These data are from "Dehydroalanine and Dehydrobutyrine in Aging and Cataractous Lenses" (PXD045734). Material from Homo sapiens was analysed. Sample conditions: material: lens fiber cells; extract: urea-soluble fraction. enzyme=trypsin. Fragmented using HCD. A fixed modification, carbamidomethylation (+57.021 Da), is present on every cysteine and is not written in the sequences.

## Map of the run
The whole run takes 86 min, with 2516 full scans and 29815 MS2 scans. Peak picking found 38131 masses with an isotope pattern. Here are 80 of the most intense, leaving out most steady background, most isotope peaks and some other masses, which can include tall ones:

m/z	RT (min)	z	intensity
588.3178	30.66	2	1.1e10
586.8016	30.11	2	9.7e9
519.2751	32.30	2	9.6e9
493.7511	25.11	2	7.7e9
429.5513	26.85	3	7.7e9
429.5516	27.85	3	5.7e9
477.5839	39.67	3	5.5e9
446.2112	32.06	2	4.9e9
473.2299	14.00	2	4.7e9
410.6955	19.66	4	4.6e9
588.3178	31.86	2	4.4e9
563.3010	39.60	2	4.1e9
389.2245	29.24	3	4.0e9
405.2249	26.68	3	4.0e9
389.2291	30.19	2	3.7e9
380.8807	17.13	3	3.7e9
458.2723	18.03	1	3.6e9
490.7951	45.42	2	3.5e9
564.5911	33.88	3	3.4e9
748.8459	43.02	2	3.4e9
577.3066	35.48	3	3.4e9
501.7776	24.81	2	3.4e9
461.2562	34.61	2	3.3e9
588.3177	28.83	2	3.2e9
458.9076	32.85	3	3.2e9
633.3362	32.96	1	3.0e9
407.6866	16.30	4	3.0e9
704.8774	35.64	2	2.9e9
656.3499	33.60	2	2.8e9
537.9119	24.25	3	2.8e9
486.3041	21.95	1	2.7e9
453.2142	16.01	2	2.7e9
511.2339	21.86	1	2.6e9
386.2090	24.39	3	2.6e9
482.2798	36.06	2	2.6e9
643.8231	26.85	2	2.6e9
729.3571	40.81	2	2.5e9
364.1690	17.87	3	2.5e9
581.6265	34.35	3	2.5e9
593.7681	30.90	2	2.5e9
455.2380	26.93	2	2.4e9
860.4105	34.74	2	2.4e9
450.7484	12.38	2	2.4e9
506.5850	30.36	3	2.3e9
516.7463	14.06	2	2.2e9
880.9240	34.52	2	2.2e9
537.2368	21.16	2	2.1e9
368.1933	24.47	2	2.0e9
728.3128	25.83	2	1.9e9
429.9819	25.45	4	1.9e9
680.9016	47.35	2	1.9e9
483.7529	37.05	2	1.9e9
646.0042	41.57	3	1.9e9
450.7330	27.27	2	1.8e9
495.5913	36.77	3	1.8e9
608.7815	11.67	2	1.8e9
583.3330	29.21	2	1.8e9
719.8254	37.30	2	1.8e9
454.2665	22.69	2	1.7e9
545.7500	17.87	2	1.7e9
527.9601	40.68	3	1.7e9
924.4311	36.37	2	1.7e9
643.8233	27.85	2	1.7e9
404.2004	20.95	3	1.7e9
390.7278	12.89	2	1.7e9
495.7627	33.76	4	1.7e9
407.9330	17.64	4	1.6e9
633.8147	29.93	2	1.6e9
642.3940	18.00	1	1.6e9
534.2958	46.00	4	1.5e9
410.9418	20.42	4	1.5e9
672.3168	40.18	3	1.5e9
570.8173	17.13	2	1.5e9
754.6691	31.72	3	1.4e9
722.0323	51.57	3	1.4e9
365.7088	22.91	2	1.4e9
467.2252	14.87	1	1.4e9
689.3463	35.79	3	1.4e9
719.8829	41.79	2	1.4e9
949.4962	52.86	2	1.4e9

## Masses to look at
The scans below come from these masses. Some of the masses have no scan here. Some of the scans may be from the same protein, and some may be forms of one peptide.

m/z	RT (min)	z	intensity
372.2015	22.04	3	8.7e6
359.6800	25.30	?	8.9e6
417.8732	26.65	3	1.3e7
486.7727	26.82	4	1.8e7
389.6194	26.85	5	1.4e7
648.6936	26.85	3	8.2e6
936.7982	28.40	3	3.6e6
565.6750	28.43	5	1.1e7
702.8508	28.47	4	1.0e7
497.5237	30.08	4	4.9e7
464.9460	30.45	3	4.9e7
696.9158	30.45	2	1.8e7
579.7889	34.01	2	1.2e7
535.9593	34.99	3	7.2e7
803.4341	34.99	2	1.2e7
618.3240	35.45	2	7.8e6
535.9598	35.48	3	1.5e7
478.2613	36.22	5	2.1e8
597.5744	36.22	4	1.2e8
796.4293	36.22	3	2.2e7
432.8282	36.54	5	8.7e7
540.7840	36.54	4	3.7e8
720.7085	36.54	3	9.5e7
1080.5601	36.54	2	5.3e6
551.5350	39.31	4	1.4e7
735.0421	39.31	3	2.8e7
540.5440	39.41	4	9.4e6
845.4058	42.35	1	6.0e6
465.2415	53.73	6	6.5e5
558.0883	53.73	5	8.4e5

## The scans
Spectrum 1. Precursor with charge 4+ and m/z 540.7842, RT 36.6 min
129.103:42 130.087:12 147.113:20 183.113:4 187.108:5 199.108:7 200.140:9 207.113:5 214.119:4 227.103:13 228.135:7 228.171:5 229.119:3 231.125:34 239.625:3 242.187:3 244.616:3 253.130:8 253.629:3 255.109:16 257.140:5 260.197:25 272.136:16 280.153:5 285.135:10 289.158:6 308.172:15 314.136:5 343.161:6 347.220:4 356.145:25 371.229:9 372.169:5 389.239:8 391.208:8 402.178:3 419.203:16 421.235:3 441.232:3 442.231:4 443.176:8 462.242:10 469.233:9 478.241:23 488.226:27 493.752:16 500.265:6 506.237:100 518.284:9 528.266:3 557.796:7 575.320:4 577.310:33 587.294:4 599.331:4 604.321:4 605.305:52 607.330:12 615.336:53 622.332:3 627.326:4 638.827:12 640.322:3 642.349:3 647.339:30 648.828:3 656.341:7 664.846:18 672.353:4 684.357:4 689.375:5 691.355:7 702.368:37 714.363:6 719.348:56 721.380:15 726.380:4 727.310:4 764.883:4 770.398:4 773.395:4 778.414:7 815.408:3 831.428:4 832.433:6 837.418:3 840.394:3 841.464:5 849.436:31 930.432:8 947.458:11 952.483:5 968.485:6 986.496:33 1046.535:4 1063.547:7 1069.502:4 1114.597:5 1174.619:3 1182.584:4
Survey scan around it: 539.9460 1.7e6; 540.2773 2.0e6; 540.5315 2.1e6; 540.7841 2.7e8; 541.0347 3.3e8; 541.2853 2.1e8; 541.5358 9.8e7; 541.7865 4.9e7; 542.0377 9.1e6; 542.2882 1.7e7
Possible sequences:
1. DRFSVNLDVKHFSPEELK [0.99]
Source protein: Alpha-crystallin B chain (CRYAB, P02511)
Annotated peaks: y1-H2O at 129.103, y1-NH3 at 130.087, y1 at 147.113, int. SV at 187.108, int. PE-CO at 199.108, int. NL-CO at 200.140, int. VN at 214.119, int. PE at 227.103, int. NL at 228.135, int. VK at 228.171, int. LD at 229.119, y2-H2O at 242.187, b4-H2O(2+) at 244.616, b2-NH3 at 255.109, int. HF-CO at 257.140, y2 at 260.197, b2 at 272.136, int. HF at 285.135, y5(2+) at 308.172, int. SPE at 314.136, int. NLD at 343.161, int. PEE at 356.145, y3-H2O at 371.229, int. HFS at 372.169, y3 at 389.239, a3 at 391.208, b3-NH3 at 402.178, b3 at 419.203, int. VNLD at 442.231, int. SPEE at 443.176, int. PEEL at 469.233, a4 at 478.241, b4-H2O at 488.226, y8(2+) at 493.752, int. KHFS at 500.265, b4 at 506.237, y4 at 518.284, y9(2+) at 557.796, a5 at 577.310, b5-H2O at 587.294, b5 at 605.305, y10(2+) at 607.330, y5 at 615.336, b11-H2O(2+) at 647.339, b11(2+) at 656.341, y11(2+) at 664.846, y6-H2O at 684.357, a6 at 691.355, y6 at 702.368, b6 at 719.348, b13-NH3(2+) at 764.883, b13(2+) at 773.395, y13(2+) at 778.414, b7-NH3 at 815.408, y7-H2O at 831.428, b7 at 832.433, y7 at 849.436, b8-NH3 at 930.432, b8 at 947.458, y8-H2O at 968.485, y8 at 986.496, b9 at 1046.535, y9 at 1114.597, b10 at 1174.619

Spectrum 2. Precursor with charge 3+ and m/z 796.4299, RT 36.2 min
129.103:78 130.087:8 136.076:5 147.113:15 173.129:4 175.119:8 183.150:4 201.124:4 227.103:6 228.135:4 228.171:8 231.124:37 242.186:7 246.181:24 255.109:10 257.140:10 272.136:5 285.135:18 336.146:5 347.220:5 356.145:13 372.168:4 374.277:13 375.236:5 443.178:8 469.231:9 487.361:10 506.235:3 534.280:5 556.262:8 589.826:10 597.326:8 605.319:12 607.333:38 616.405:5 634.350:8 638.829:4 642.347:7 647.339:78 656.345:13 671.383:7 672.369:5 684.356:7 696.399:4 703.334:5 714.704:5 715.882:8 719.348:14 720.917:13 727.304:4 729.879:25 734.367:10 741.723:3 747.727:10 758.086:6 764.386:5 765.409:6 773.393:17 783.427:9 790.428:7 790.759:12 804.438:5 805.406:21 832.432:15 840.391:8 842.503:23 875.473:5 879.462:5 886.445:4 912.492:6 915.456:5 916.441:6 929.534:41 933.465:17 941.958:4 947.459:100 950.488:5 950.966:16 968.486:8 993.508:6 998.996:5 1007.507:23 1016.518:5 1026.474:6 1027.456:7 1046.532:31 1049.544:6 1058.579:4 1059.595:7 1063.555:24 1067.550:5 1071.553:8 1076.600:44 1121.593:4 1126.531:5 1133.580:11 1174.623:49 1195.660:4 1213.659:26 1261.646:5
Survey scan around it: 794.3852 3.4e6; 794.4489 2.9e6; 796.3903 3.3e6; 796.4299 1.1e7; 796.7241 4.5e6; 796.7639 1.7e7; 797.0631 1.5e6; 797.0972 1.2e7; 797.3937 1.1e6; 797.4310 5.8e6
Relative to scan 1, the neutral mass is about 227.16 Da heavier. The peaks in common include that scan's b6, b7, b8, b9, b10, b11(2+), b13(2+) and y1. Shifted by that mass: scan 1's y2 to 487.361 (y4 here), y3 to 616.405 (y5 here), y5 to 842.503 (y7 here), y6 to 929.534 (y8 here), y7 to 1076.600 (y9 here).
Possible sequences:
1. DRFSVNLDVKHFSPEELKVK [0.99]
Source protein: Alpha-crystallin B chain (CRYAB, P02511)
Annotated peaks: y1-H2O at 129.103, y1-NH3 at 130.087, y1 at 147.113, int. PE at 227.103, int. NL at 228.135, y2-H2O at 228.171, int. LK at 242.186, y2 at 246.181, b2-NH3 at 255.109, int. HF-CO at 257.140, b2 at 272.136, int. HF at 285.135, int. PEE at 356.145, int. HFS at 372.168, y3 at 374.277, int. SPEE at 443.178, int. PEEL at 469.231, y4 at 487.361, b4 at 506.235, int. PEELK at 597.326, y10(2+) at 607.333, y5 at 616.405, b11-H2O(2+) at 647.339, b11(2+) at 656.345, y11(2+) at 671.383, int. PEELKV at 696.399, b6 at 719.348, y12(2+) at 720.917, b12(2+) at 729.879, y19(3+) at 758.086, b13-H2O(2+) at 764.386, b13(2+) at 773.393, p-H2O(3+) at 790.428, p-NH3(3+) at 790.759, a7 at 804.438, b7 at 832.432, y7 at 842.503, b15(2+) at 886.445, y8 at 929.534, b16-H2O(2+) at 941.958, b8 at 947.459, b16(2+) at 950.966, b17-NH3(2+) at 998.996, b17(2+) at 1007.507, b9 at 1046.532, y18(2+) at 1058.579, b18(2+) at 1071.553, y9 at 1076.600, b10 at 1174.623, y10 at 1213.659

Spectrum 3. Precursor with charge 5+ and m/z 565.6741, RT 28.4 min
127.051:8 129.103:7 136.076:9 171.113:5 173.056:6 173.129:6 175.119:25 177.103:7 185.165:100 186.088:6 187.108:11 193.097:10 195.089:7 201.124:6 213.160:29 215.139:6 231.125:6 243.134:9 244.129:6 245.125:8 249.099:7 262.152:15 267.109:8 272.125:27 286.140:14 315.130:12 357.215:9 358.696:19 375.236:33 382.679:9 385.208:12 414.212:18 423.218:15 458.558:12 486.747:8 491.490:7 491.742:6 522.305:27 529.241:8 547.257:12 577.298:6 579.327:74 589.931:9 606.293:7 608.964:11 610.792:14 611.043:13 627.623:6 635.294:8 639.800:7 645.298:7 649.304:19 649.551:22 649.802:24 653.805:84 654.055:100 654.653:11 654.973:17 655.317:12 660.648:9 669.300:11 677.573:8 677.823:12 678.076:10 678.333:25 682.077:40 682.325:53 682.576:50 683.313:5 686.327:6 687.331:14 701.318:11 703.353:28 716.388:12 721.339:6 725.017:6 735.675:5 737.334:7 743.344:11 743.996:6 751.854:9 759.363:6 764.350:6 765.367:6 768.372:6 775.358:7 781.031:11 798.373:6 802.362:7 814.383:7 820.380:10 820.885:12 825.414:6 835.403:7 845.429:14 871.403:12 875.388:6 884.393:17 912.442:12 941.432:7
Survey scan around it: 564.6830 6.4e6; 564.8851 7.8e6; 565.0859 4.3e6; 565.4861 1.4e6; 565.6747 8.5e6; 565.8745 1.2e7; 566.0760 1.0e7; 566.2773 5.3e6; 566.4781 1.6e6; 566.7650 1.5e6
Possible sequences:
1. VLGDVIEVHGKHEERQDEHGFISR + a calcium ion in place of two protons (+37.947 Da) (site open) [0.90]
Source protein: Alpha-crystallin B chain (CRYAB, P02511)
Annotated peaks: y1 at 175.119, a2 at 185.165, b2 at 213.160, y2-NH3 at 245.125, y2 at 262.152, int. GDV at 272.125, int. LGD at 286.140, a4 at 357.215, y6(2+) at 358.696, y3 at 375.236, b4 at 385.208, y7-H2O(2+) at 414.212, y7(2+) at 423.218, y11(3+) at 458.558, b9-H2O(2+) at 491.742, y4 at 522.305, int. ERQD at 529.241, y13(3+) at 547.257, y5 at 579.327, y15(3+) at 608.964, y16(3+) at 654.653, b17(3+) at 660.648, y11-H2O(2+) at 678.333, y11(2+) at 687.331, y6 at 716.388, y18(3+) at 743.344, y12(2+) at 751.854, b7 at 764.350, y19(3+) at 781.031, y13(2+) at 820.380, y13(2+)+i at 820.885, y7 at 845.429, y22(3+) at 871.403

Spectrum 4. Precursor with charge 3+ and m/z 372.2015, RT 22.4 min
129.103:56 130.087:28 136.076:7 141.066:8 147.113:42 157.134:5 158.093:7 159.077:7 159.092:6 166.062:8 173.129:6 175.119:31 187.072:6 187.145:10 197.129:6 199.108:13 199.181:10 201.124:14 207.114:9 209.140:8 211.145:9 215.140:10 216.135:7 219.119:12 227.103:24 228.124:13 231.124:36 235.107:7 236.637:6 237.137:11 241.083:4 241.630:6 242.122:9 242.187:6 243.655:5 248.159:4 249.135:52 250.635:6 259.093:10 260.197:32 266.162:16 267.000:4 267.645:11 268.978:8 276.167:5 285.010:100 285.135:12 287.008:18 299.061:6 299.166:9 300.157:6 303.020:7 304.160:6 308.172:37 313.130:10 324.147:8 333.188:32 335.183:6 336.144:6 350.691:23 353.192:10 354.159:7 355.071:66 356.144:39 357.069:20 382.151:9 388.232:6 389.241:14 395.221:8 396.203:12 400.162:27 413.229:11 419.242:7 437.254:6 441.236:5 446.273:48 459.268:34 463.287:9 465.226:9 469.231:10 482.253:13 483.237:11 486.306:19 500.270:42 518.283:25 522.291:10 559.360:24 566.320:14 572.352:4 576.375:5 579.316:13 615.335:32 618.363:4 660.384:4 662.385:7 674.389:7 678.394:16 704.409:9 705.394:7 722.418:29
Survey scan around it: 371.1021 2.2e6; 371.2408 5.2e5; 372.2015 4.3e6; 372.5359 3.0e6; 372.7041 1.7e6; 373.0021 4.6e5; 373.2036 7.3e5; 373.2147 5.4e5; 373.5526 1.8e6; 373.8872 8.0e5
Relative to scan 1, the neutral mass is about 1045.53 Da lighter. Recurring here: that scan's y1, y2, y3, y4, y5 and y5(2+). Moved by the same mass, divided by the ion's charge: that scan's b13(2+) to 250.635 (b4(2+) here).
Possible sequences:
1. KHFSPEELK [0.99]
Source protein: Alpha-crystallin B chain (CRYAB, P02511)
Annotated peaks: y1-H2O at 129.103, y1-NH3 at 130.087, y1 at 147.113, b4-H2O(2+) at 241.630, b4-NH3(2+) at 242.122, y2-H2O at 242.187, b2-NH3 at 249.135, b4(2+) at 250.635, y2 at 260.197, b2 at 266.162, y5(2+) at 308.172, int. PEE at 356.144, y3 at 389.241, b3-H2O at 395.221, b3-NH3 at 396.203, b3 at 413.229, int. PEEL at 469.231, b4-H2O at 482.253, b4-NH3 at 483.237, y4-H2O at 500.270, y4 at 518.283, y5 at 615.335

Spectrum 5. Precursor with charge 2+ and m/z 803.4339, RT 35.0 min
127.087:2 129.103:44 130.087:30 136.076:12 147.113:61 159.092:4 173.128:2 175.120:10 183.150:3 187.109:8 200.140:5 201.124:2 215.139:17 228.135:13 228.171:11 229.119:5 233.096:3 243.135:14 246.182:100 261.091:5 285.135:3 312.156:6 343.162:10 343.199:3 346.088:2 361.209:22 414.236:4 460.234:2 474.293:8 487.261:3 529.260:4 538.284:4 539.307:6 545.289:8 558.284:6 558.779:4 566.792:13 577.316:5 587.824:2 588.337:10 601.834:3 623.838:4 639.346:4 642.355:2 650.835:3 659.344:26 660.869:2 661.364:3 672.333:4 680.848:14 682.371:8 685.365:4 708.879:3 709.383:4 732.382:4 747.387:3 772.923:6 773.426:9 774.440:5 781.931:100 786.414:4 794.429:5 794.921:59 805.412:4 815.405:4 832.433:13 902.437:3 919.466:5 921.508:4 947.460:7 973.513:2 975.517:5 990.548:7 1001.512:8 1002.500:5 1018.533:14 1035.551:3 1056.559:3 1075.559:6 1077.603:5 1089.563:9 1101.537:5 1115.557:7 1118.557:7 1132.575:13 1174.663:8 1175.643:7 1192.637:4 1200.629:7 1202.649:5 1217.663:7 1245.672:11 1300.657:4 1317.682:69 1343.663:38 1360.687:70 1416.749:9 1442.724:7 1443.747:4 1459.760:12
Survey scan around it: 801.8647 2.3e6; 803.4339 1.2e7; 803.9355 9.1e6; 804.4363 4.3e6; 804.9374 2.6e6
Possible sequences:
1. LEK(carb)DRFSVNLDVK [0.90]
Source protein: Alpha-crystallin B chain (CRYAB, P02511)
Annotated peaks: y1-H2O at 129.103, y1-NH3 at 130.087, y1 at 147.113, int. SV at 187.109, int. NL-CO at 200.140, int. LD-CO at 201.124, a2 at 215.139, int. NL at 228.135, y2-H2O at 228.171, int. LD at 229.119, b2 at 243.135, y2 at 246.182, int. NLD at 343.162, y3-H2O at 343.199, y3 at 361.209, b3 at 414.236, b7(2+) at 460.234, y4 at 474.293, b4 at 529.260, y9(2+) at 539.307, b9-NH3(2+) at 558.284, b9(2+) at 566.792, y5 at 588.337, b11-NH3(2+) at 672.333, b11(2+) at 680.848, y11(2+) at 682.371, b5 at 685.365, y7 at 774.440, p-H2O(2+) at 794.429, p-NH3(2+) at 794.921, b6-NH3 at 815.405, b6 at 832.433, b7-NH3 at 902.437, b7 at 919.466, y8 at 921.508, b8-NH3 at 1001.512, b8 at 1018.533, y9 at 1077.603, b9-NH3 at 1115.557, b9 at 1132.575, y10 at 1192.637, a10 at 1217.663, b10 at 1245.672, b11-NH3 at 1343.663, b11 at 1360.687, b12-NH3 at 1442.724, b12 at 1459.760

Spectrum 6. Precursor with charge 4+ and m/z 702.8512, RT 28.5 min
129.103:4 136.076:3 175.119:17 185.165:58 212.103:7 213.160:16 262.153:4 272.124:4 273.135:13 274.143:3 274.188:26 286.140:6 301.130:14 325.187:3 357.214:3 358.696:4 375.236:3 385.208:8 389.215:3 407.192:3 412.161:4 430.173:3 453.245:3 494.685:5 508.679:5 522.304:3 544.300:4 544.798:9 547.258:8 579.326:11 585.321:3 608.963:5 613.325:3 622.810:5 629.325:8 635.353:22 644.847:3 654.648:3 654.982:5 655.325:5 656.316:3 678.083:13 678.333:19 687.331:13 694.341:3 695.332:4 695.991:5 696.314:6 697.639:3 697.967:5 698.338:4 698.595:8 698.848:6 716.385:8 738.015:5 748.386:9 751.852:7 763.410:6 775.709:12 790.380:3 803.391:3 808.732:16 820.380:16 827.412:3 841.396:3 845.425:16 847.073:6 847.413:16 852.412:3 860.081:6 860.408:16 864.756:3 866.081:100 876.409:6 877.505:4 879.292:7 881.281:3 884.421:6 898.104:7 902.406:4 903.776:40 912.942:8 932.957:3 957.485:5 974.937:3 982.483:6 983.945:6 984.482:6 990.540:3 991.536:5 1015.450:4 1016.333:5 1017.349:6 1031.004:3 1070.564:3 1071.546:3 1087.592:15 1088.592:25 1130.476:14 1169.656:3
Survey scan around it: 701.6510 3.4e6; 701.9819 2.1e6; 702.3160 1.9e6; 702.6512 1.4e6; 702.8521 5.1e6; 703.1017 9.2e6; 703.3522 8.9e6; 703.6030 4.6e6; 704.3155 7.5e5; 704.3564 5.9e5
Compared with scan 3, this peptide measures about 15.96 Da lighter. Recurring here: that scan's y6(2+), y7, y11(2+), y12(2+), y13(2+), y13(3+), y15(3+) and y16(3+). Moved by the same mass, divided by the ion's charge: that scan's b7 to 748.386, b17(3+) to 655.325, y18(3+) to 738.015, y19(3+) to 775.709, y22(3+) to 866.081.
Possible sequences:
1. VLGDVIEVHGKHEERQDEHGFISR + a sodium ion in place of a proton (+21.982 Da) (site open) [0.90]
Source protein: Alpha-crystallin B chain (CRYAB, P02511)
Annotated peaks: y1 at 175.119, a2 at 185.165, b2 at 213.160, y2 at 262.153, int. GDV at 272.124, int. LGD at 286.140, a4 at 357.214, y6(2+) at 358.696, y3 at 375.236, b4 at 385.208, y4 at 522.304, y13(3+) at 547.258, y5 at 579.326, b11(2+) at 585.321, y15(3+) at 608.963, y10(2+) at 622.810, b12-H2O(2+) at 644.847, y16(3+) at 654.648, y16(3+)+i at 654.982, b17(3+) at 655.325, y23(4+) at 678.083, y11-H2O(2+) at 678.333, y11(2+) at 687.331, b18(3+) at 698.338, p-NH3(4+) at 698.595, p-NH3(4+)+i at 698.848, y6 at 716.385, y18(3+) at 738.015, b7 at 748.386, y12(2+) at 751.852, y19(3+) at 775.709, y20(3+) at 808.732, y13(2+) at 820.380, y7-H2O at 827.412, y7 at 845.425, y21(3+) at 847.073, y21(3+)+i at 847.413, y22(3+) at 866.081, y23(3+) at 903.776, y15(2+) at 912.942, b17(2+) at 982.483, y17(2+) at 1031.004

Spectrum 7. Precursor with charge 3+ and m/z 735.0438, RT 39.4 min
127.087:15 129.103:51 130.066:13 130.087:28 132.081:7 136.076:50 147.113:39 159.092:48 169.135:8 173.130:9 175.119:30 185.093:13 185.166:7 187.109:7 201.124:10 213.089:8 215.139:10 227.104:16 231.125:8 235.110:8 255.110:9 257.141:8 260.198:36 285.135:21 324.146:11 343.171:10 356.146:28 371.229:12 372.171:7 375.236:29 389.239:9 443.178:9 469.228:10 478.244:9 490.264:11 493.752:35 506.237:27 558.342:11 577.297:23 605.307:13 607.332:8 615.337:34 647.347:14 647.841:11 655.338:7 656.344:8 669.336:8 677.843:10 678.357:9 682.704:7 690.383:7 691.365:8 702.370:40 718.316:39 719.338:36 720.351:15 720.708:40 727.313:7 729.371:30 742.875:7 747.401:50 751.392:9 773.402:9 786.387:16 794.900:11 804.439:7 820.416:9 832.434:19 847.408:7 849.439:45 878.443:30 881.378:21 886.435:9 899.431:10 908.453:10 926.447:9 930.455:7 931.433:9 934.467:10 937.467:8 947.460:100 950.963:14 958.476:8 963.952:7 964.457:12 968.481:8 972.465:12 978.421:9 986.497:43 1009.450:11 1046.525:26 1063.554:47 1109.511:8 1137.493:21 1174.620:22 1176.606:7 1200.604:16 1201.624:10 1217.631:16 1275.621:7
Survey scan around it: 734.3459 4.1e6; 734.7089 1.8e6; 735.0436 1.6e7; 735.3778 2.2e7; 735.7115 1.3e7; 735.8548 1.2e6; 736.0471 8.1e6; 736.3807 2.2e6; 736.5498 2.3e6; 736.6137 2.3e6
Relative to scan 1, the neutral mass is about 43.00 Da heavier. The peaks in common include scan 1's y1, y2, y3, y5, y6, y7, y8 and y8(2+). Shifted by that mass, divided by the ion's charge: that scan's b10 to 1217.631, b11(2+) to 677.843, b13(2+) to 794.900.
Possible sequences:
1. DRFSVNLDVK(carb)HFSPEELK [0.90]
Source protein: Alpha-crystallin B chain (CRYAB, P02511)
Annotated peaks: y1-H2O at 129.103, y1-NH3 at 130.087, y1 at 147.113, int. SP at 185.093, int. SV at 187.109, int. PE at 227.104, int. FS at 235.110, b2-NH3 at 255.110, int. HF-CO at 257.141, y2 at 260.198, int. HF at 285.135, y6-NH3(2+) at 343.171, int. PEE at 356.146, y3-H2O at 371.229, int. HFS at 372.171, y3 at 389.239, int. SPEE at 443.178, int. PEEL at 469.228, a4 at 478.244, y8(2+) at 493.752, b4 at 506.237, b5 at 605.307, y5 at 615.337, b11-NH3(2+) at 669.336, b11(2+) at 677.843, y6 at 702.370, p-NH3(3+) at 729.371, b12-NH3(2+) at 742.875, b12(2+) at 751.392, b13-NH3(2+) at 786.387, b13(2+) at 794.900, a7 at 804.439, b7 at 832.434, y7 at 849.439, b15-NH3(2+) at 899.431, b8 at 947.460, b16-NH3(2+) at 963.952, b16-NH3(2+)+i at 964.457, y8-H2O at 968.481, b16(2+) at 972.465, y8 at 986.497, b9 at 1046.525, b10-NH3 at 1200.604, b10 at 1217.631

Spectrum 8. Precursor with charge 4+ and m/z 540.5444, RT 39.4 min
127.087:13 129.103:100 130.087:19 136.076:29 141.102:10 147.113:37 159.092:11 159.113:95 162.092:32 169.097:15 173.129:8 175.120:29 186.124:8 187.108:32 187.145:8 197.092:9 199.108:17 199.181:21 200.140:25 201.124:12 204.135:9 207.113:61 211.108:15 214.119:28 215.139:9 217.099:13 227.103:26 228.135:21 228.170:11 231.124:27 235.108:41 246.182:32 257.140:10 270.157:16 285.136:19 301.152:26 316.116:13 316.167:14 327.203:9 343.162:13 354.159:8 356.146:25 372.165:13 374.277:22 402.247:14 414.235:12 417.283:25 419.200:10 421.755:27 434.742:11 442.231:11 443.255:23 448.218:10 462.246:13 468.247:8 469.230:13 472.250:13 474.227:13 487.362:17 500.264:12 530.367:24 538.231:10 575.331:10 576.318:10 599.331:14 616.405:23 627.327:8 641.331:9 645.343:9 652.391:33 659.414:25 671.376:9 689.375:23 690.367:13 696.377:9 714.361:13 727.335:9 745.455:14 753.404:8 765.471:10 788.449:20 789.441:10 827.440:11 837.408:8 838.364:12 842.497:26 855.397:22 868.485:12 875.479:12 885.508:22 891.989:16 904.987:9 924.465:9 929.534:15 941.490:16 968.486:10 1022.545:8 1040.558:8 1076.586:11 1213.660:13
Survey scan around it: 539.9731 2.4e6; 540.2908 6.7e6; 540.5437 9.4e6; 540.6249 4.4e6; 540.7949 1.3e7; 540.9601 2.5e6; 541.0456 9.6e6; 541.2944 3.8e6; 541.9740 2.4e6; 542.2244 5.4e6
Against scan 2, the neutral mass is about 228.12 Da lighter. Recurring here: scan 2's y2, y3, y4, y5, y7, y8, y9 and y10.
Possible sequences:
1. FSVNLDVK(carb)HFSPEELKVK [0.75]
Source protein: Alpha-crystallin B chain (CRYAB, P02511), if the peptide is right
Annotated peaks: y1-H2O at 129.103, y1-NH3 at 130.087, y1 at 147.113, a2 at 207.113, b2-H2O at 217.099, y2-H2O at 228.170, b2 at 235.108, y2 at 246.182, int. SVN at 301.152, b3-H2O at 316.167, int. VNL at 327.203, int. NLD at 343.162, int. HFS-H2O at 354.159, int. PEE at 356.146, int. HFS at 372.165, y3 at 374.277, int. SVNL at 414.235, y7(2+) at 421.755, int. VNLD at 442.231, b4 at 448.218, int. PEEL at 469.230, b12(3+) at 472.250, y4 at 487.362, y5 at 616.405, y17(3+) at 671.376, y6 at 745.455, y7 at 842.497, y15-NH3(2+) at 904.987, y8 at 929.534, y9 at 1076.586, y10 at 1213.660

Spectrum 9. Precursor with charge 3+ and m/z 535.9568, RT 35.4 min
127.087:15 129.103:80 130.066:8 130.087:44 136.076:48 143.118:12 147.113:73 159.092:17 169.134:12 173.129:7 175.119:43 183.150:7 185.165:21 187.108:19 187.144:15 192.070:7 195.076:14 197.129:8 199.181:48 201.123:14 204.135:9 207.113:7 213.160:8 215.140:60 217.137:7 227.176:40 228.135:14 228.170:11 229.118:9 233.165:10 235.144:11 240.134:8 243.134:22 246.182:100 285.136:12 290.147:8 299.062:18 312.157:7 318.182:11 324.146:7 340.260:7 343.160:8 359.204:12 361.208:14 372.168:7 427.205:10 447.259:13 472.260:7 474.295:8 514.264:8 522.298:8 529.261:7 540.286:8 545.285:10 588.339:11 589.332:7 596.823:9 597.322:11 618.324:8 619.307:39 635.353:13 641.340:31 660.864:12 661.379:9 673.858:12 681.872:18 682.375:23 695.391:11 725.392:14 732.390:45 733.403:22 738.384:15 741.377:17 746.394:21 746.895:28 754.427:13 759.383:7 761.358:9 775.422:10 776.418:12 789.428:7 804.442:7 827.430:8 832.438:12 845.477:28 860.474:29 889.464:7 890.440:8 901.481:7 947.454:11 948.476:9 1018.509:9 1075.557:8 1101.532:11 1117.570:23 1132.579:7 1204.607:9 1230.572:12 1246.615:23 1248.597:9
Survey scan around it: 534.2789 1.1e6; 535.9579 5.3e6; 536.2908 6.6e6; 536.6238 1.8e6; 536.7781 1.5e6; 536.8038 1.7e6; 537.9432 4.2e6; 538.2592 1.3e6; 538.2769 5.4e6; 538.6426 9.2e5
Same neutral mass as scan 5, in a different charge state and at about the same time. Recurring here: scan 5's b6, b9, y1, y2, y3, y4, y5 and y11(2+).
Possible sequences:
1. LEK(carb)DRFSVNLDVK [0.85]
Source protein: Alpha-crystallin B chain (CRYAB, P02511)
Annotated peaks: y1-H2O at 129.103, y1-NH3 at 130.087, y1 at 147.113, a2 at 215.140, y2-H2O at 228.170, b2 at 243.134, y2 at 246.182, int. NLD at 343.160, y3 at 361.208, y4 at 474.295, b4 at 529.261, y5 at 588.339, y10(2+) at 596.823, y10(2+)+i at 597.322, y11-NH3(2+) at 673.858, y11(2+) at 682.375, y12-NH3(2+) at 738.384, y12(2+) at 746.895, a6 at 804.442, b6 at 832.438, b9 at 1132.579

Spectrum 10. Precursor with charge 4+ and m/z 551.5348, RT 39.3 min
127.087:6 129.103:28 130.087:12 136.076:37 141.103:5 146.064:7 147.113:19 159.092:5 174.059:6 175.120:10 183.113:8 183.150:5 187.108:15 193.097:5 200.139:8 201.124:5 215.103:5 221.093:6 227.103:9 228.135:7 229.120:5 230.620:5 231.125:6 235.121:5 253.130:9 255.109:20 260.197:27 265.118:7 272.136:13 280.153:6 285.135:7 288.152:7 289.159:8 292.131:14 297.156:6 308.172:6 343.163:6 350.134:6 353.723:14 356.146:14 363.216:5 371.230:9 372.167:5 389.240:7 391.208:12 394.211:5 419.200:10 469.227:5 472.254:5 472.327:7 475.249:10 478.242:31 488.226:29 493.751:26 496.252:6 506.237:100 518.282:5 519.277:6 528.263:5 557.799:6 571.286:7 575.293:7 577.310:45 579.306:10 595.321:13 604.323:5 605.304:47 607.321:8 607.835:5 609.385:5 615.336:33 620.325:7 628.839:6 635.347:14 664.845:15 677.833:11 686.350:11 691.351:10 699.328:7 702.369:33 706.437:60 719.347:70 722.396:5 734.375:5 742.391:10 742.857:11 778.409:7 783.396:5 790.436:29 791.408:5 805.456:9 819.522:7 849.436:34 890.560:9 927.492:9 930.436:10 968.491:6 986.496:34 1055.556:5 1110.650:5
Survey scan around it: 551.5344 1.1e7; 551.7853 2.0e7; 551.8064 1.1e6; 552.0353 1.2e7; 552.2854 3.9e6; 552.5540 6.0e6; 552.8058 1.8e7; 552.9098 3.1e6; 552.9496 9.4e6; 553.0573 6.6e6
Same neutral mass as scan 7, in a different charge state and at about the same time. Recurring here: that scan's y1, y2, y3, y5, y6, y7, y8 and y8(2+).
Possible sequences:
1. DRFSVNLDVK(carb)HFSPEELK [0.85]
Source protein: Alpha-crystallin B chain (CRYAB, P02511)
Annotated peaks: y1-H2O at 129.103, y1-NH3 at 130.087, y1 at 147.113, int. SV at 187.108, int. NL-CO at 200.139, int. LD-CO at 201.124, int. DV at 215.103, int. PE at 227.103, int. NL at 228.135, int. LD at 229.120, b2-NH3 at 255.109, y2 at 260.197, b2 at 272.136, int. HF at 285.135, y5(2+) at 308.172, int. NLD at 343.163, int. PEE at 356.146, y3-H2O at 371.230, int. HFS at 372.167, y3 at 389.240, a3 at 391.208, b3 at 419.200, int. PEEL at 469.227, a4 at 478.242, b4-H2O at 488.226, y8(2+) at 493.751, b4 at 506.237, y4 at 518.282, a5 at 577.310, y9(2+) at 579.306, b5 at 605.304, y5 at 615.336, y10-NH3(2+) at 620.325, y10(2+) at 628.839, y11(2+) at 686.350, a6 at 691.351, y6 at 702.369, b6 at 719.347, y12-NH3(2+) at 734.375, y13-NH3(2+) at 791.408, y7 at 849.436, b8-NH3 at 930.436, y8-H2O at 968.491, y8 at 986.496

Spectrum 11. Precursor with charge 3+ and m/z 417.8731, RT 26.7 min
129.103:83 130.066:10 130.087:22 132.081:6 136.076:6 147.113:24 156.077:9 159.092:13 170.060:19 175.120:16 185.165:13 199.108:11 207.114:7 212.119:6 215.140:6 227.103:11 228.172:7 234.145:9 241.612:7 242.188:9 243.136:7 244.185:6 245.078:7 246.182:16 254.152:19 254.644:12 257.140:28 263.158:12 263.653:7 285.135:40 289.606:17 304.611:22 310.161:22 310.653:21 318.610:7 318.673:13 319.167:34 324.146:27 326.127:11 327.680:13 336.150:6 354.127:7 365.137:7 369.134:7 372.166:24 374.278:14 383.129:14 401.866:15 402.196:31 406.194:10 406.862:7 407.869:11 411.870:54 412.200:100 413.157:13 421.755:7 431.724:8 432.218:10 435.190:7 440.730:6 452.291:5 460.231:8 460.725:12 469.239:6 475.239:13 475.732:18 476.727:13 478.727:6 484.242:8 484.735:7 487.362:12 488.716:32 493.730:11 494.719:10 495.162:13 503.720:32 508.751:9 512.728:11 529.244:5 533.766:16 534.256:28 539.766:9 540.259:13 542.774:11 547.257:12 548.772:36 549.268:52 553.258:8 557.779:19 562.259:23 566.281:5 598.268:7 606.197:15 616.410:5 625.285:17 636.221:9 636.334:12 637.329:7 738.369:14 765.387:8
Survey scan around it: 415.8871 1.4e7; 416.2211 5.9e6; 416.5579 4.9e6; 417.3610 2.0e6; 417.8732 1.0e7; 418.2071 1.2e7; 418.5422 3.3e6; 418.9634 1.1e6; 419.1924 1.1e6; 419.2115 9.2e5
Relative to scan 2, this peptide measures about 1135.67 Da lighter. Shared peaks include that scan's y1, y2, y3, y4 and y5. Moved by the same mass, divided by the ion's charge: scan 2's b15(2+) to 318.610 (b5(2+) here), b16(2+) to 383.129 (b6(2+) here), b18(2+) to 503.720 (b8(2+) here).
Possible sequences:
1. HFSPEELKVK and a calcium ion in place of two protons (+37.947 Da), position not fixed by the fragments [0.90]
Source protein: Alpha-crystallin B chain (CRYAB, P02511)
Annotated peaks: y1-H2O at 129.103, y1-NH3 at 130.087, y1 at 147.113, y2-H2O at 228.172, y4(2+) at 244.185, y2 at 246.182, a2 at 257.140, b2 at 285.135, b5(2+) at 318.610, b3 at 372.166, y3 at 374.278, b6(2+) at 383.129, p-H2O(3+) at 411.870, p-NH3(3+) at 412.200, y7-H2O(2+) at 431.724, y7-NH3(2+) at 432.218, y7(2+) at 440.730, y8-H2O(2+) at 475.239, y8-NH3(2+) at 475.732, y8(2+) at 484.242, y4 at 487.362, b8-H2O(2+) at 494.719, b8(2+) at 503.720, y9-H2O(2+) at 548.772, y9-NH3(2+) at 549.268, b9(2+) at 553.258, y9(2+) at 557.779, y5 at 616.410, y6-H2O at 765.387

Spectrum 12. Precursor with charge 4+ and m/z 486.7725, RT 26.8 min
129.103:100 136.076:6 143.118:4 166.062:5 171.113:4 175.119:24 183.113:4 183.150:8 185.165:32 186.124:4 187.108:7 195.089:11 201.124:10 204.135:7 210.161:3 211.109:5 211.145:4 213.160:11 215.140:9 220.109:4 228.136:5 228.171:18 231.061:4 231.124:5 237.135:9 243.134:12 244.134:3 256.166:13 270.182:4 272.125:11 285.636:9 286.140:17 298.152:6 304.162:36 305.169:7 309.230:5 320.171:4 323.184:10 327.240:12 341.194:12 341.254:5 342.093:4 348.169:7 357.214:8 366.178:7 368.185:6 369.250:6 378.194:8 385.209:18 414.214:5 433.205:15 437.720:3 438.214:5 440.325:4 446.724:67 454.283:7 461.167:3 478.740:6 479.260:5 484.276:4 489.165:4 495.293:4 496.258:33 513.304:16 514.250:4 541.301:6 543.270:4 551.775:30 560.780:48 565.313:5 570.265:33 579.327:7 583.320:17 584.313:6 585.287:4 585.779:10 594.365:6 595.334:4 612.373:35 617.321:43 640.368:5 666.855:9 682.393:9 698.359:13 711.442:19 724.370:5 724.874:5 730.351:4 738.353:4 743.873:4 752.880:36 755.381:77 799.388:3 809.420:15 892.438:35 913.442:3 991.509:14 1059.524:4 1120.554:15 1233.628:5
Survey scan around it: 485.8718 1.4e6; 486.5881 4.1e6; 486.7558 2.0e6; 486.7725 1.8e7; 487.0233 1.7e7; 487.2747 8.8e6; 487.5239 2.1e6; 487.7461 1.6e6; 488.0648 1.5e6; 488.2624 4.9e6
Possible sequences:
1. VKVLGDVIEVHGKHEER [0.98]
Source protein: Alpha-crystallin B chain (CRYAB, P02511)
Annotated peaks: int. LG-CO at 143.118, int. LG at 171.113, y1 at 175.119, int. VL-CO at 185.165, int. GK at 186.124, int. HG at 195.089, b2-H2O at 210.161, b2-NH3 at 211.145, int. VL at 213.160, int. IE-CO at 215.140, b2 at 228.171, int. VH at 237.135, int. IE at 243.134, int. VLG at 270.182, int. GDV at 272.125, y4(2+) at 285.636, int. LGD at 286.140, y7(3+) at 298.152, y2 at 304.162, b3-H2O at 309.230, int. HGK at 323.184, b3 at 327.240, int. KVL at 341.254, int. EVH-H2O at 348.169, int. EVH at 366.178, y6(2+) at 378.194, int. VLGD at 385.209, y3 at 433.205, y7-H2O(2+) at 437.720, y7-NH3(2+) at 438.214, b4 at 440.325, y7(2+) at 446.724, int. IEVH at 479.260, y8(2+) at 496.258, y9-H2O(2+) at 551.775, y9(2+) at 560.780, y4 at 570.265, b6-H2O at 594.365, b6 at 612.373, y10(2+) at 617.321, y11(2+) at 666.855, y5 at 698.359, b7 at 711.442, y12(2+) at 724.370, y12(2+)+i at 724.874, y6-NH3 at 738.353, y13-H2O(2+) at 743.873, y13(2+) at 752.880, y6 at 755.381, y14(2+) at 809.420, y7 at 892.438, y8 at 991.509, y9 at 1120.554, y10 at 1233.628

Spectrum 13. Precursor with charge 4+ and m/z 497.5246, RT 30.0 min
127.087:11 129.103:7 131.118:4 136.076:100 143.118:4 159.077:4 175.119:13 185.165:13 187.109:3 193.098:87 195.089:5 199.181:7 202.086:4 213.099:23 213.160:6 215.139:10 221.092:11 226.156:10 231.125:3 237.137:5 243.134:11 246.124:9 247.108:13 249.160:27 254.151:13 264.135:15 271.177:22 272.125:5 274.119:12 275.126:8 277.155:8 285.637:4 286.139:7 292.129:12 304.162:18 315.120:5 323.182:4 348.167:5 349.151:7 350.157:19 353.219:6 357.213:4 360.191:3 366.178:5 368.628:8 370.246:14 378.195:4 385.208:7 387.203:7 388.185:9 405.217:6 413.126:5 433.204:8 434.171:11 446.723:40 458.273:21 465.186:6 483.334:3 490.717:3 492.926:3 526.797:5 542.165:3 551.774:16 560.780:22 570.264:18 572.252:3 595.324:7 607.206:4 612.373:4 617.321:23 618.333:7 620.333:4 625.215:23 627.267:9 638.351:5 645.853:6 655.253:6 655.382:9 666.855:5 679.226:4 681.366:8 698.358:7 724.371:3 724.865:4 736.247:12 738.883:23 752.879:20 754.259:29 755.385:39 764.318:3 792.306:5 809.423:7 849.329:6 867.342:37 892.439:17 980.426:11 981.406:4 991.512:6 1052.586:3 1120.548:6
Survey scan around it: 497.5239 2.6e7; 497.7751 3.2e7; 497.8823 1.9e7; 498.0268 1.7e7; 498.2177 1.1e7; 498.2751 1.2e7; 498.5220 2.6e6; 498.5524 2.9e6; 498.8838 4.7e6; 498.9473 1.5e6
Compared with scan 12, this peptide measures about 43.01 Da heavier. Shared peaks include scan 12's y8, y9, y9(2+), y10(2+), y11(2+), y12(2+), y13(2+) and y14(2+). Moved by the same mass: scan 12's b2 to 271.177, b3 to 370.246, b4 to 483.334, b6 to 655.382.
Possible sequences:
1. VK(carb)VLGDVIEVHGKHEER [0.55]
2. (carb)-VKVLGDVIEVHGKHEER [0.35]
Source protein: Alpha-crystallin B chain (CRYAB, P02511)
Annotated peaks for the first candidate: b2-H2O(2+) at 127.087, y1 at 175.119, b2-NH3 at 254.151, b2 at 271.177, int. GDV at 272.125, y4(2+) at 285.637, int. LGD at 286.139, y2 at 304.162, int. HGK at 323.182, int. EVH-H2O at 348.167, b3-NH3 at 353.219, int. EVH at 366.178, b3 at 370.246, y6(2+) at 378.195, int. VLGD at 385.208, y14(4+) at 405.217, y3 at 433.204, y7(2+) at 446.723, b4 at 483.334, y9-H2O(2+) at 551.774, y9(2+) at 560.780, y4 at 570.264, y10(2+) at 617.321, b6-NH3 at 638.351, b6 at 655.382, y11(2+) at 666.855, y5 at 698.358, y12(2+) at 724.371, y13(2+) at 752.879, y6 at 755.385, y14(2+) at 809.423, y7 at 892.439, y8 at 991.512, y9 at 1120.548

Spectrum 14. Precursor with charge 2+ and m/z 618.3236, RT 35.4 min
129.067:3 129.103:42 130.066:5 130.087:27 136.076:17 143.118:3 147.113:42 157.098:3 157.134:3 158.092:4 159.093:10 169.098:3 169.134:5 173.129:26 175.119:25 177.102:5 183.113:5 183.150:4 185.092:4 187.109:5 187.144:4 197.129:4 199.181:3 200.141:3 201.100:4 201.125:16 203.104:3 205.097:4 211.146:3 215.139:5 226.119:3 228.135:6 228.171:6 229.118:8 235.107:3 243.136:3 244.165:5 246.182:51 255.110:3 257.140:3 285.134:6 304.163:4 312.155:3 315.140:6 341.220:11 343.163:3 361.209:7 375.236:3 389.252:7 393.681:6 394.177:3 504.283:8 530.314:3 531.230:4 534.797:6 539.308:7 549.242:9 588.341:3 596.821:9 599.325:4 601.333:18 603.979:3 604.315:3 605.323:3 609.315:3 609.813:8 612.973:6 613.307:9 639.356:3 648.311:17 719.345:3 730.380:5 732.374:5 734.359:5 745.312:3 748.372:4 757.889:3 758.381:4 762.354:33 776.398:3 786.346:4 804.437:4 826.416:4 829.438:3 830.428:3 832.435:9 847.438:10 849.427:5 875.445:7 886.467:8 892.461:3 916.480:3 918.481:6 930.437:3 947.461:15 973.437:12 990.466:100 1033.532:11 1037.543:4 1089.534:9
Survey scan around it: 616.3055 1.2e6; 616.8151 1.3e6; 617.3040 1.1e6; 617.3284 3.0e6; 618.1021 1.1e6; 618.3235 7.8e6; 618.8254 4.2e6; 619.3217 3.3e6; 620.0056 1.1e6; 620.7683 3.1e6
Relative to scan 9, this peptide measures about 370.22 Da lighter. The peaks in common include that scan's y1, y2, y3 and y5. Shifted by that mass: scan 9's b9 to 762.354 (b6 here).
Possible sequences:
1. (carb)-DRFSVNLDVK [0.80]
Source protein: Alpha-crystallin B chain (CRYAB, P02511), if the peptide is right
Annotated peaks: y1-H2O at 129.103, y1-NH3 at 130.087, y1 at 147.113, int. SV-H2O at 169.098, int. SV at 187.109, int. NL-CO at 200.141, int. LD-CO at 201.125, int. NL at 228.135, y2-H2O at 228.171, int. LD at 229.118, int. FS at 235.107, y2 at 246.182, b2 at 315.140, int. NLD at 343.163, y3 at 361.209, b4-H2O at 531.230, y9(2+) at 539.308, b4 at 549.242, y5 at 588.341, p-H2O(2+) at 609.315, p-NH3(2+) at 609.813, b5 at 648.311, a6 at 734.359, b6 at 762.354, b7 at 875.445, b8-NH3 at 973.437, b8 at 990.466, b9 at 1089.534

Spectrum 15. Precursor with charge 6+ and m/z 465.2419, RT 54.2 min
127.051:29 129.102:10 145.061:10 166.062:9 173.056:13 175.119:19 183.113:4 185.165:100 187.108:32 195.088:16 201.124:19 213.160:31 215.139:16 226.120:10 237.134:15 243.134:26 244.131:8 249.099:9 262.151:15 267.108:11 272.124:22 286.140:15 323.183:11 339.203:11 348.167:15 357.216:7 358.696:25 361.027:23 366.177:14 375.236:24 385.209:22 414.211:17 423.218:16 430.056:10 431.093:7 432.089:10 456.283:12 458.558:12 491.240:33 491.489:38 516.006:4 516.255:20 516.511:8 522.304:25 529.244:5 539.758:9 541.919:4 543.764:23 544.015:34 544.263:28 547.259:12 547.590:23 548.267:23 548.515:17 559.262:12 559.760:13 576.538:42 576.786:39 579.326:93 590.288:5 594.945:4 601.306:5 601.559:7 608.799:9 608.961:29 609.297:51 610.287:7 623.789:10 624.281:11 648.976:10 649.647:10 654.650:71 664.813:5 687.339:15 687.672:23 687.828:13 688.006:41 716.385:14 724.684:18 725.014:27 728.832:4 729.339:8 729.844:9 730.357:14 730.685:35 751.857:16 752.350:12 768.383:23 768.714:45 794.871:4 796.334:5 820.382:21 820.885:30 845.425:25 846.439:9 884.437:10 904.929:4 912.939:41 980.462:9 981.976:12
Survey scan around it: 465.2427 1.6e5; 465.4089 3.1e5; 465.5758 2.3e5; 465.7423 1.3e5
Relative to scan 6, this peptide measures about 21.97 Da lighter. Shared peaks include scan 6's y7, y11(2+), y12(2+), y13(2+), y13(3+), y15(2+), y15(3+) and y16(3+). Moved by the same mass, divided by the ion's charge: that scan's y18(3+) to 730.685, y19(3+) to 768.383.
Possible sequences:
1. VLGDVIEVHGKHEERQDEHGFISR [0.90]
Source protein: Alpha-crystallin B chain (CRYAB, P02511)
Annotated peaks: y1 at 175.119, a2 at 185.165, b2 at 213.160, y2 at 262.151, int. GDV at 272.124, int. LGD at 286.140, int. HGK at 323.183, int. EVH-H2O at 348.167, a4 at 357.216, y6(2+) at 358.696, int. EVH at 366.177, y3 at 375.236, b4 at 385.209, y7-H2O(2+) at 414.211, y7(2+) at 423.218, y11(3+) at 458.558, y4 at 522.304, y13(3+) at 547.259, y13(3+)+i at 547.590, y5 at 579.326, y15(3+) at 608.961, y15(3+)+i at 609.297, y16(3+) at 654.650, y11(2+) at 687.339, y17(3+) at 687.672, y17(3+)+i at 688.006, y6 at 716.385, y18(3+) at 730.685, y12(2+) at 751.857, y19(3+) at 768.383, y19(3+)+i at 768.714, y13(2+) at 820.382, y13(2+)+i at 820.885, y7 at 845.425, y14(2+) at 884.437, y15(2+) at 912.939

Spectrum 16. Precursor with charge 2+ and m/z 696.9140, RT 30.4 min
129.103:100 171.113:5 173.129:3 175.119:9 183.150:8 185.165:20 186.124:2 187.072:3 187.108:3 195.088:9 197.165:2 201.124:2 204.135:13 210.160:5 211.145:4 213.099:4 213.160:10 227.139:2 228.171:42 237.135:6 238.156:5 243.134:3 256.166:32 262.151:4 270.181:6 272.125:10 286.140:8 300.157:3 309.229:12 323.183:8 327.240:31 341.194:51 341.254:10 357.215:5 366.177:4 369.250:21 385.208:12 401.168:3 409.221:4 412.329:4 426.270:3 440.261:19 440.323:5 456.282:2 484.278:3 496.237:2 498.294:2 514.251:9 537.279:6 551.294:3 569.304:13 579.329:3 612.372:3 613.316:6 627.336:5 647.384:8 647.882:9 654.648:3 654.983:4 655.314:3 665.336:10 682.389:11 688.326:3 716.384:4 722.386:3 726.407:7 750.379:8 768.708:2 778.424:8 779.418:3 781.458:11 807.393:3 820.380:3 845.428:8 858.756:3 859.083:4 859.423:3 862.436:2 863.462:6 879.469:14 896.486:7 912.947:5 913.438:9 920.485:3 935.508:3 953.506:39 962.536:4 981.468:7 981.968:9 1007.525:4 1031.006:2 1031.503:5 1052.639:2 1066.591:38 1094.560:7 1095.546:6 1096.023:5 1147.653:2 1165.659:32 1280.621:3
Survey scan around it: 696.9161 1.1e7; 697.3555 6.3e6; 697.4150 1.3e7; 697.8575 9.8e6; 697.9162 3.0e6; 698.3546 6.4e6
Against scan 12, the neutral mass is about 551.25 Da lighter. Shared peaks include that scan's b2, b3, b4 and b6. Shifted by that mass: that scan's y6 to 204.135 (y2 here), y7 to 341.194 (y3 here), y8 to 440.261 (y4 here), y9 to 569.304 (y5 here), y10 to 682.389 (y6 here).
Possible sequences:
1. VKVLGDVIEVHGK [0.99]
Source protein: Alpha-crystallin B chain (CRYAB, P02511)
Annotated peaks: y1-H2O at 129.103, int. LG at 171.113, int. VL-CO at 185.165, y2-H2O at 186.124, y2-NH3 at 187.108, int. HG at 195.088, y2 at 204.135, b2-H2O at 210.160, b2-NH3 at 211.145, int. VL at 213.160, b2 at 228.171, int. VH at 237.135, int. IE at 243.134, int. VLG at 270.181, int. GDV at 272.125, int. LGD at 286.140, b3-H2O at 309.229, y3-H2O at 323.183, b3 at 327.240, y3 at 341.194, int. KVL at 341.254, int. EVH at 366.177, int. VLGD at 385.208, a4 at 412.329, y4 at 440.261, b4 at 440.323, y5-H2O at 551.294, y5 at 569.304, b6 at 612.372, y12(2+) at 647.384, y12(2+)+i at 647.882, y6 at 682.389, y7 at 781.458, y8 at 896.486, y9 at 953.506, b10 at 1052.639, y10 at 1066.591, y11-H2O at 1147.653, y11 at 1165.659

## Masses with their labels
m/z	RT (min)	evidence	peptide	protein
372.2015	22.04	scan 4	KHFSPEELK	CRYAB
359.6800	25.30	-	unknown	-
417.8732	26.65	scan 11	HFSPEELKVK, carrying a calcium ion in place of two protons (+37.947 Da) at an undetermined site	CRYAB
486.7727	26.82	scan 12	VKVLGDVIEVHGKHEER	CRYAB
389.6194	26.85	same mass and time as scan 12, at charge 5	VKVLGDVIEVHGKHEER	CRYAB
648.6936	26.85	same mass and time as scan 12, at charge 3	VKVLGDVIEVHGKHEER	CRYAB
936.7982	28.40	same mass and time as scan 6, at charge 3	VLGDVIEVHGKHEERQDEHGFISR plus a sodium ion in place of a proton (+21.982 Da), site not determined	CRYAB
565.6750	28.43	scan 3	VLGDVIEVHGKHEERQDEHGFISR and a calcium ion in place of two protons (+37.947 Da), position not fixed by the fragments	CRYAB
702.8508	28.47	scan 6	VLGDVIEVHGKHEERQDEHGFISR and a sodium ion in place of a proton (+21.982 Da), position not fixed by the fragments	CRYAB
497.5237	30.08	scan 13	VK(carb)VLGDVIEVHGKHEER (site uncertain)	CRYAB
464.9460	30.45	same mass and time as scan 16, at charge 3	VKVLGDVIEVHGK	CRYAB
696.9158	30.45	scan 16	VKVLGDVIEVHGK	CRYAB
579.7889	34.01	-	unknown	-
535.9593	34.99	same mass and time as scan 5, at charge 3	LEK(carb)DRFSVNLDVK	CRYAB
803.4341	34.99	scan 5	LEK(carb)DRFSVNLDVK	CRYAB
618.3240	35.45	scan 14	(carb)-DRFSVNLDVK (uncertain)	CRYAB, if the peptide is right
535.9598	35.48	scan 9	LEK(carb)DRFSVNLDVK	CRYAB
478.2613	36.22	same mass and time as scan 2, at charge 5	DRFSVNLDVKHFSPEELKVK	CRYAB
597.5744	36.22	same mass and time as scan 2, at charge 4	DRFSVNLDVKHFSPEELKVK	CRYAB
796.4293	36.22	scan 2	DRFSVNLDVKHFSPEELKVK	CRYAB
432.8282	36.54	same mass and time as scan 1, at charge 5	DRFSVNLDVKHFSPEELK	CRYAB
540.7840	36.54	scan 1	DRFSVNLDVKHFSPEELK	CRYAB
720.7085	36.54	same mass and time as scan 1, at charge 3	DRFSVNLDVKHFSPEELK	CRYAB
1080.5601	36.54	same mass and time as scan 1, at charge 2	DRFSVNLDVKHFSPEELK	CRYAB
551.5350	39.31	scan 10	DRFSVNLDVK(carb)HFSPEELK	CRYAB
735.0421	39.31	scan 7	DRFSVNLDVK(carb)HFSPEELK	CRYAB
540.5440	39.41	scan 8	FSVNLDVK(carb)HFSPEELKVK (uncertain)	CRYAB, if the peptide is right
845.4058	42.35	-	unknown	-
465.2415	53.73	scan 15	VLGDVIEVHGKHEERQDEHGFISR	CRYAB
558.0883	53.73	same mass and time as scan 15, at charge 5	VLGDVIEVHGKHEERQDEHGFISR	CRYAB

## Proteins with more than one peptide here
- Scans 1, 2, 3, 4, 5, 6, 7, 9, 10, 11, 12, 13, 15 and 16: 8 peptides of Alpha-crystallin B chain (CRYAB, P02511). These scans cover residues 70-116 of its 175 residues. Scans 8 and 14 may belong here too.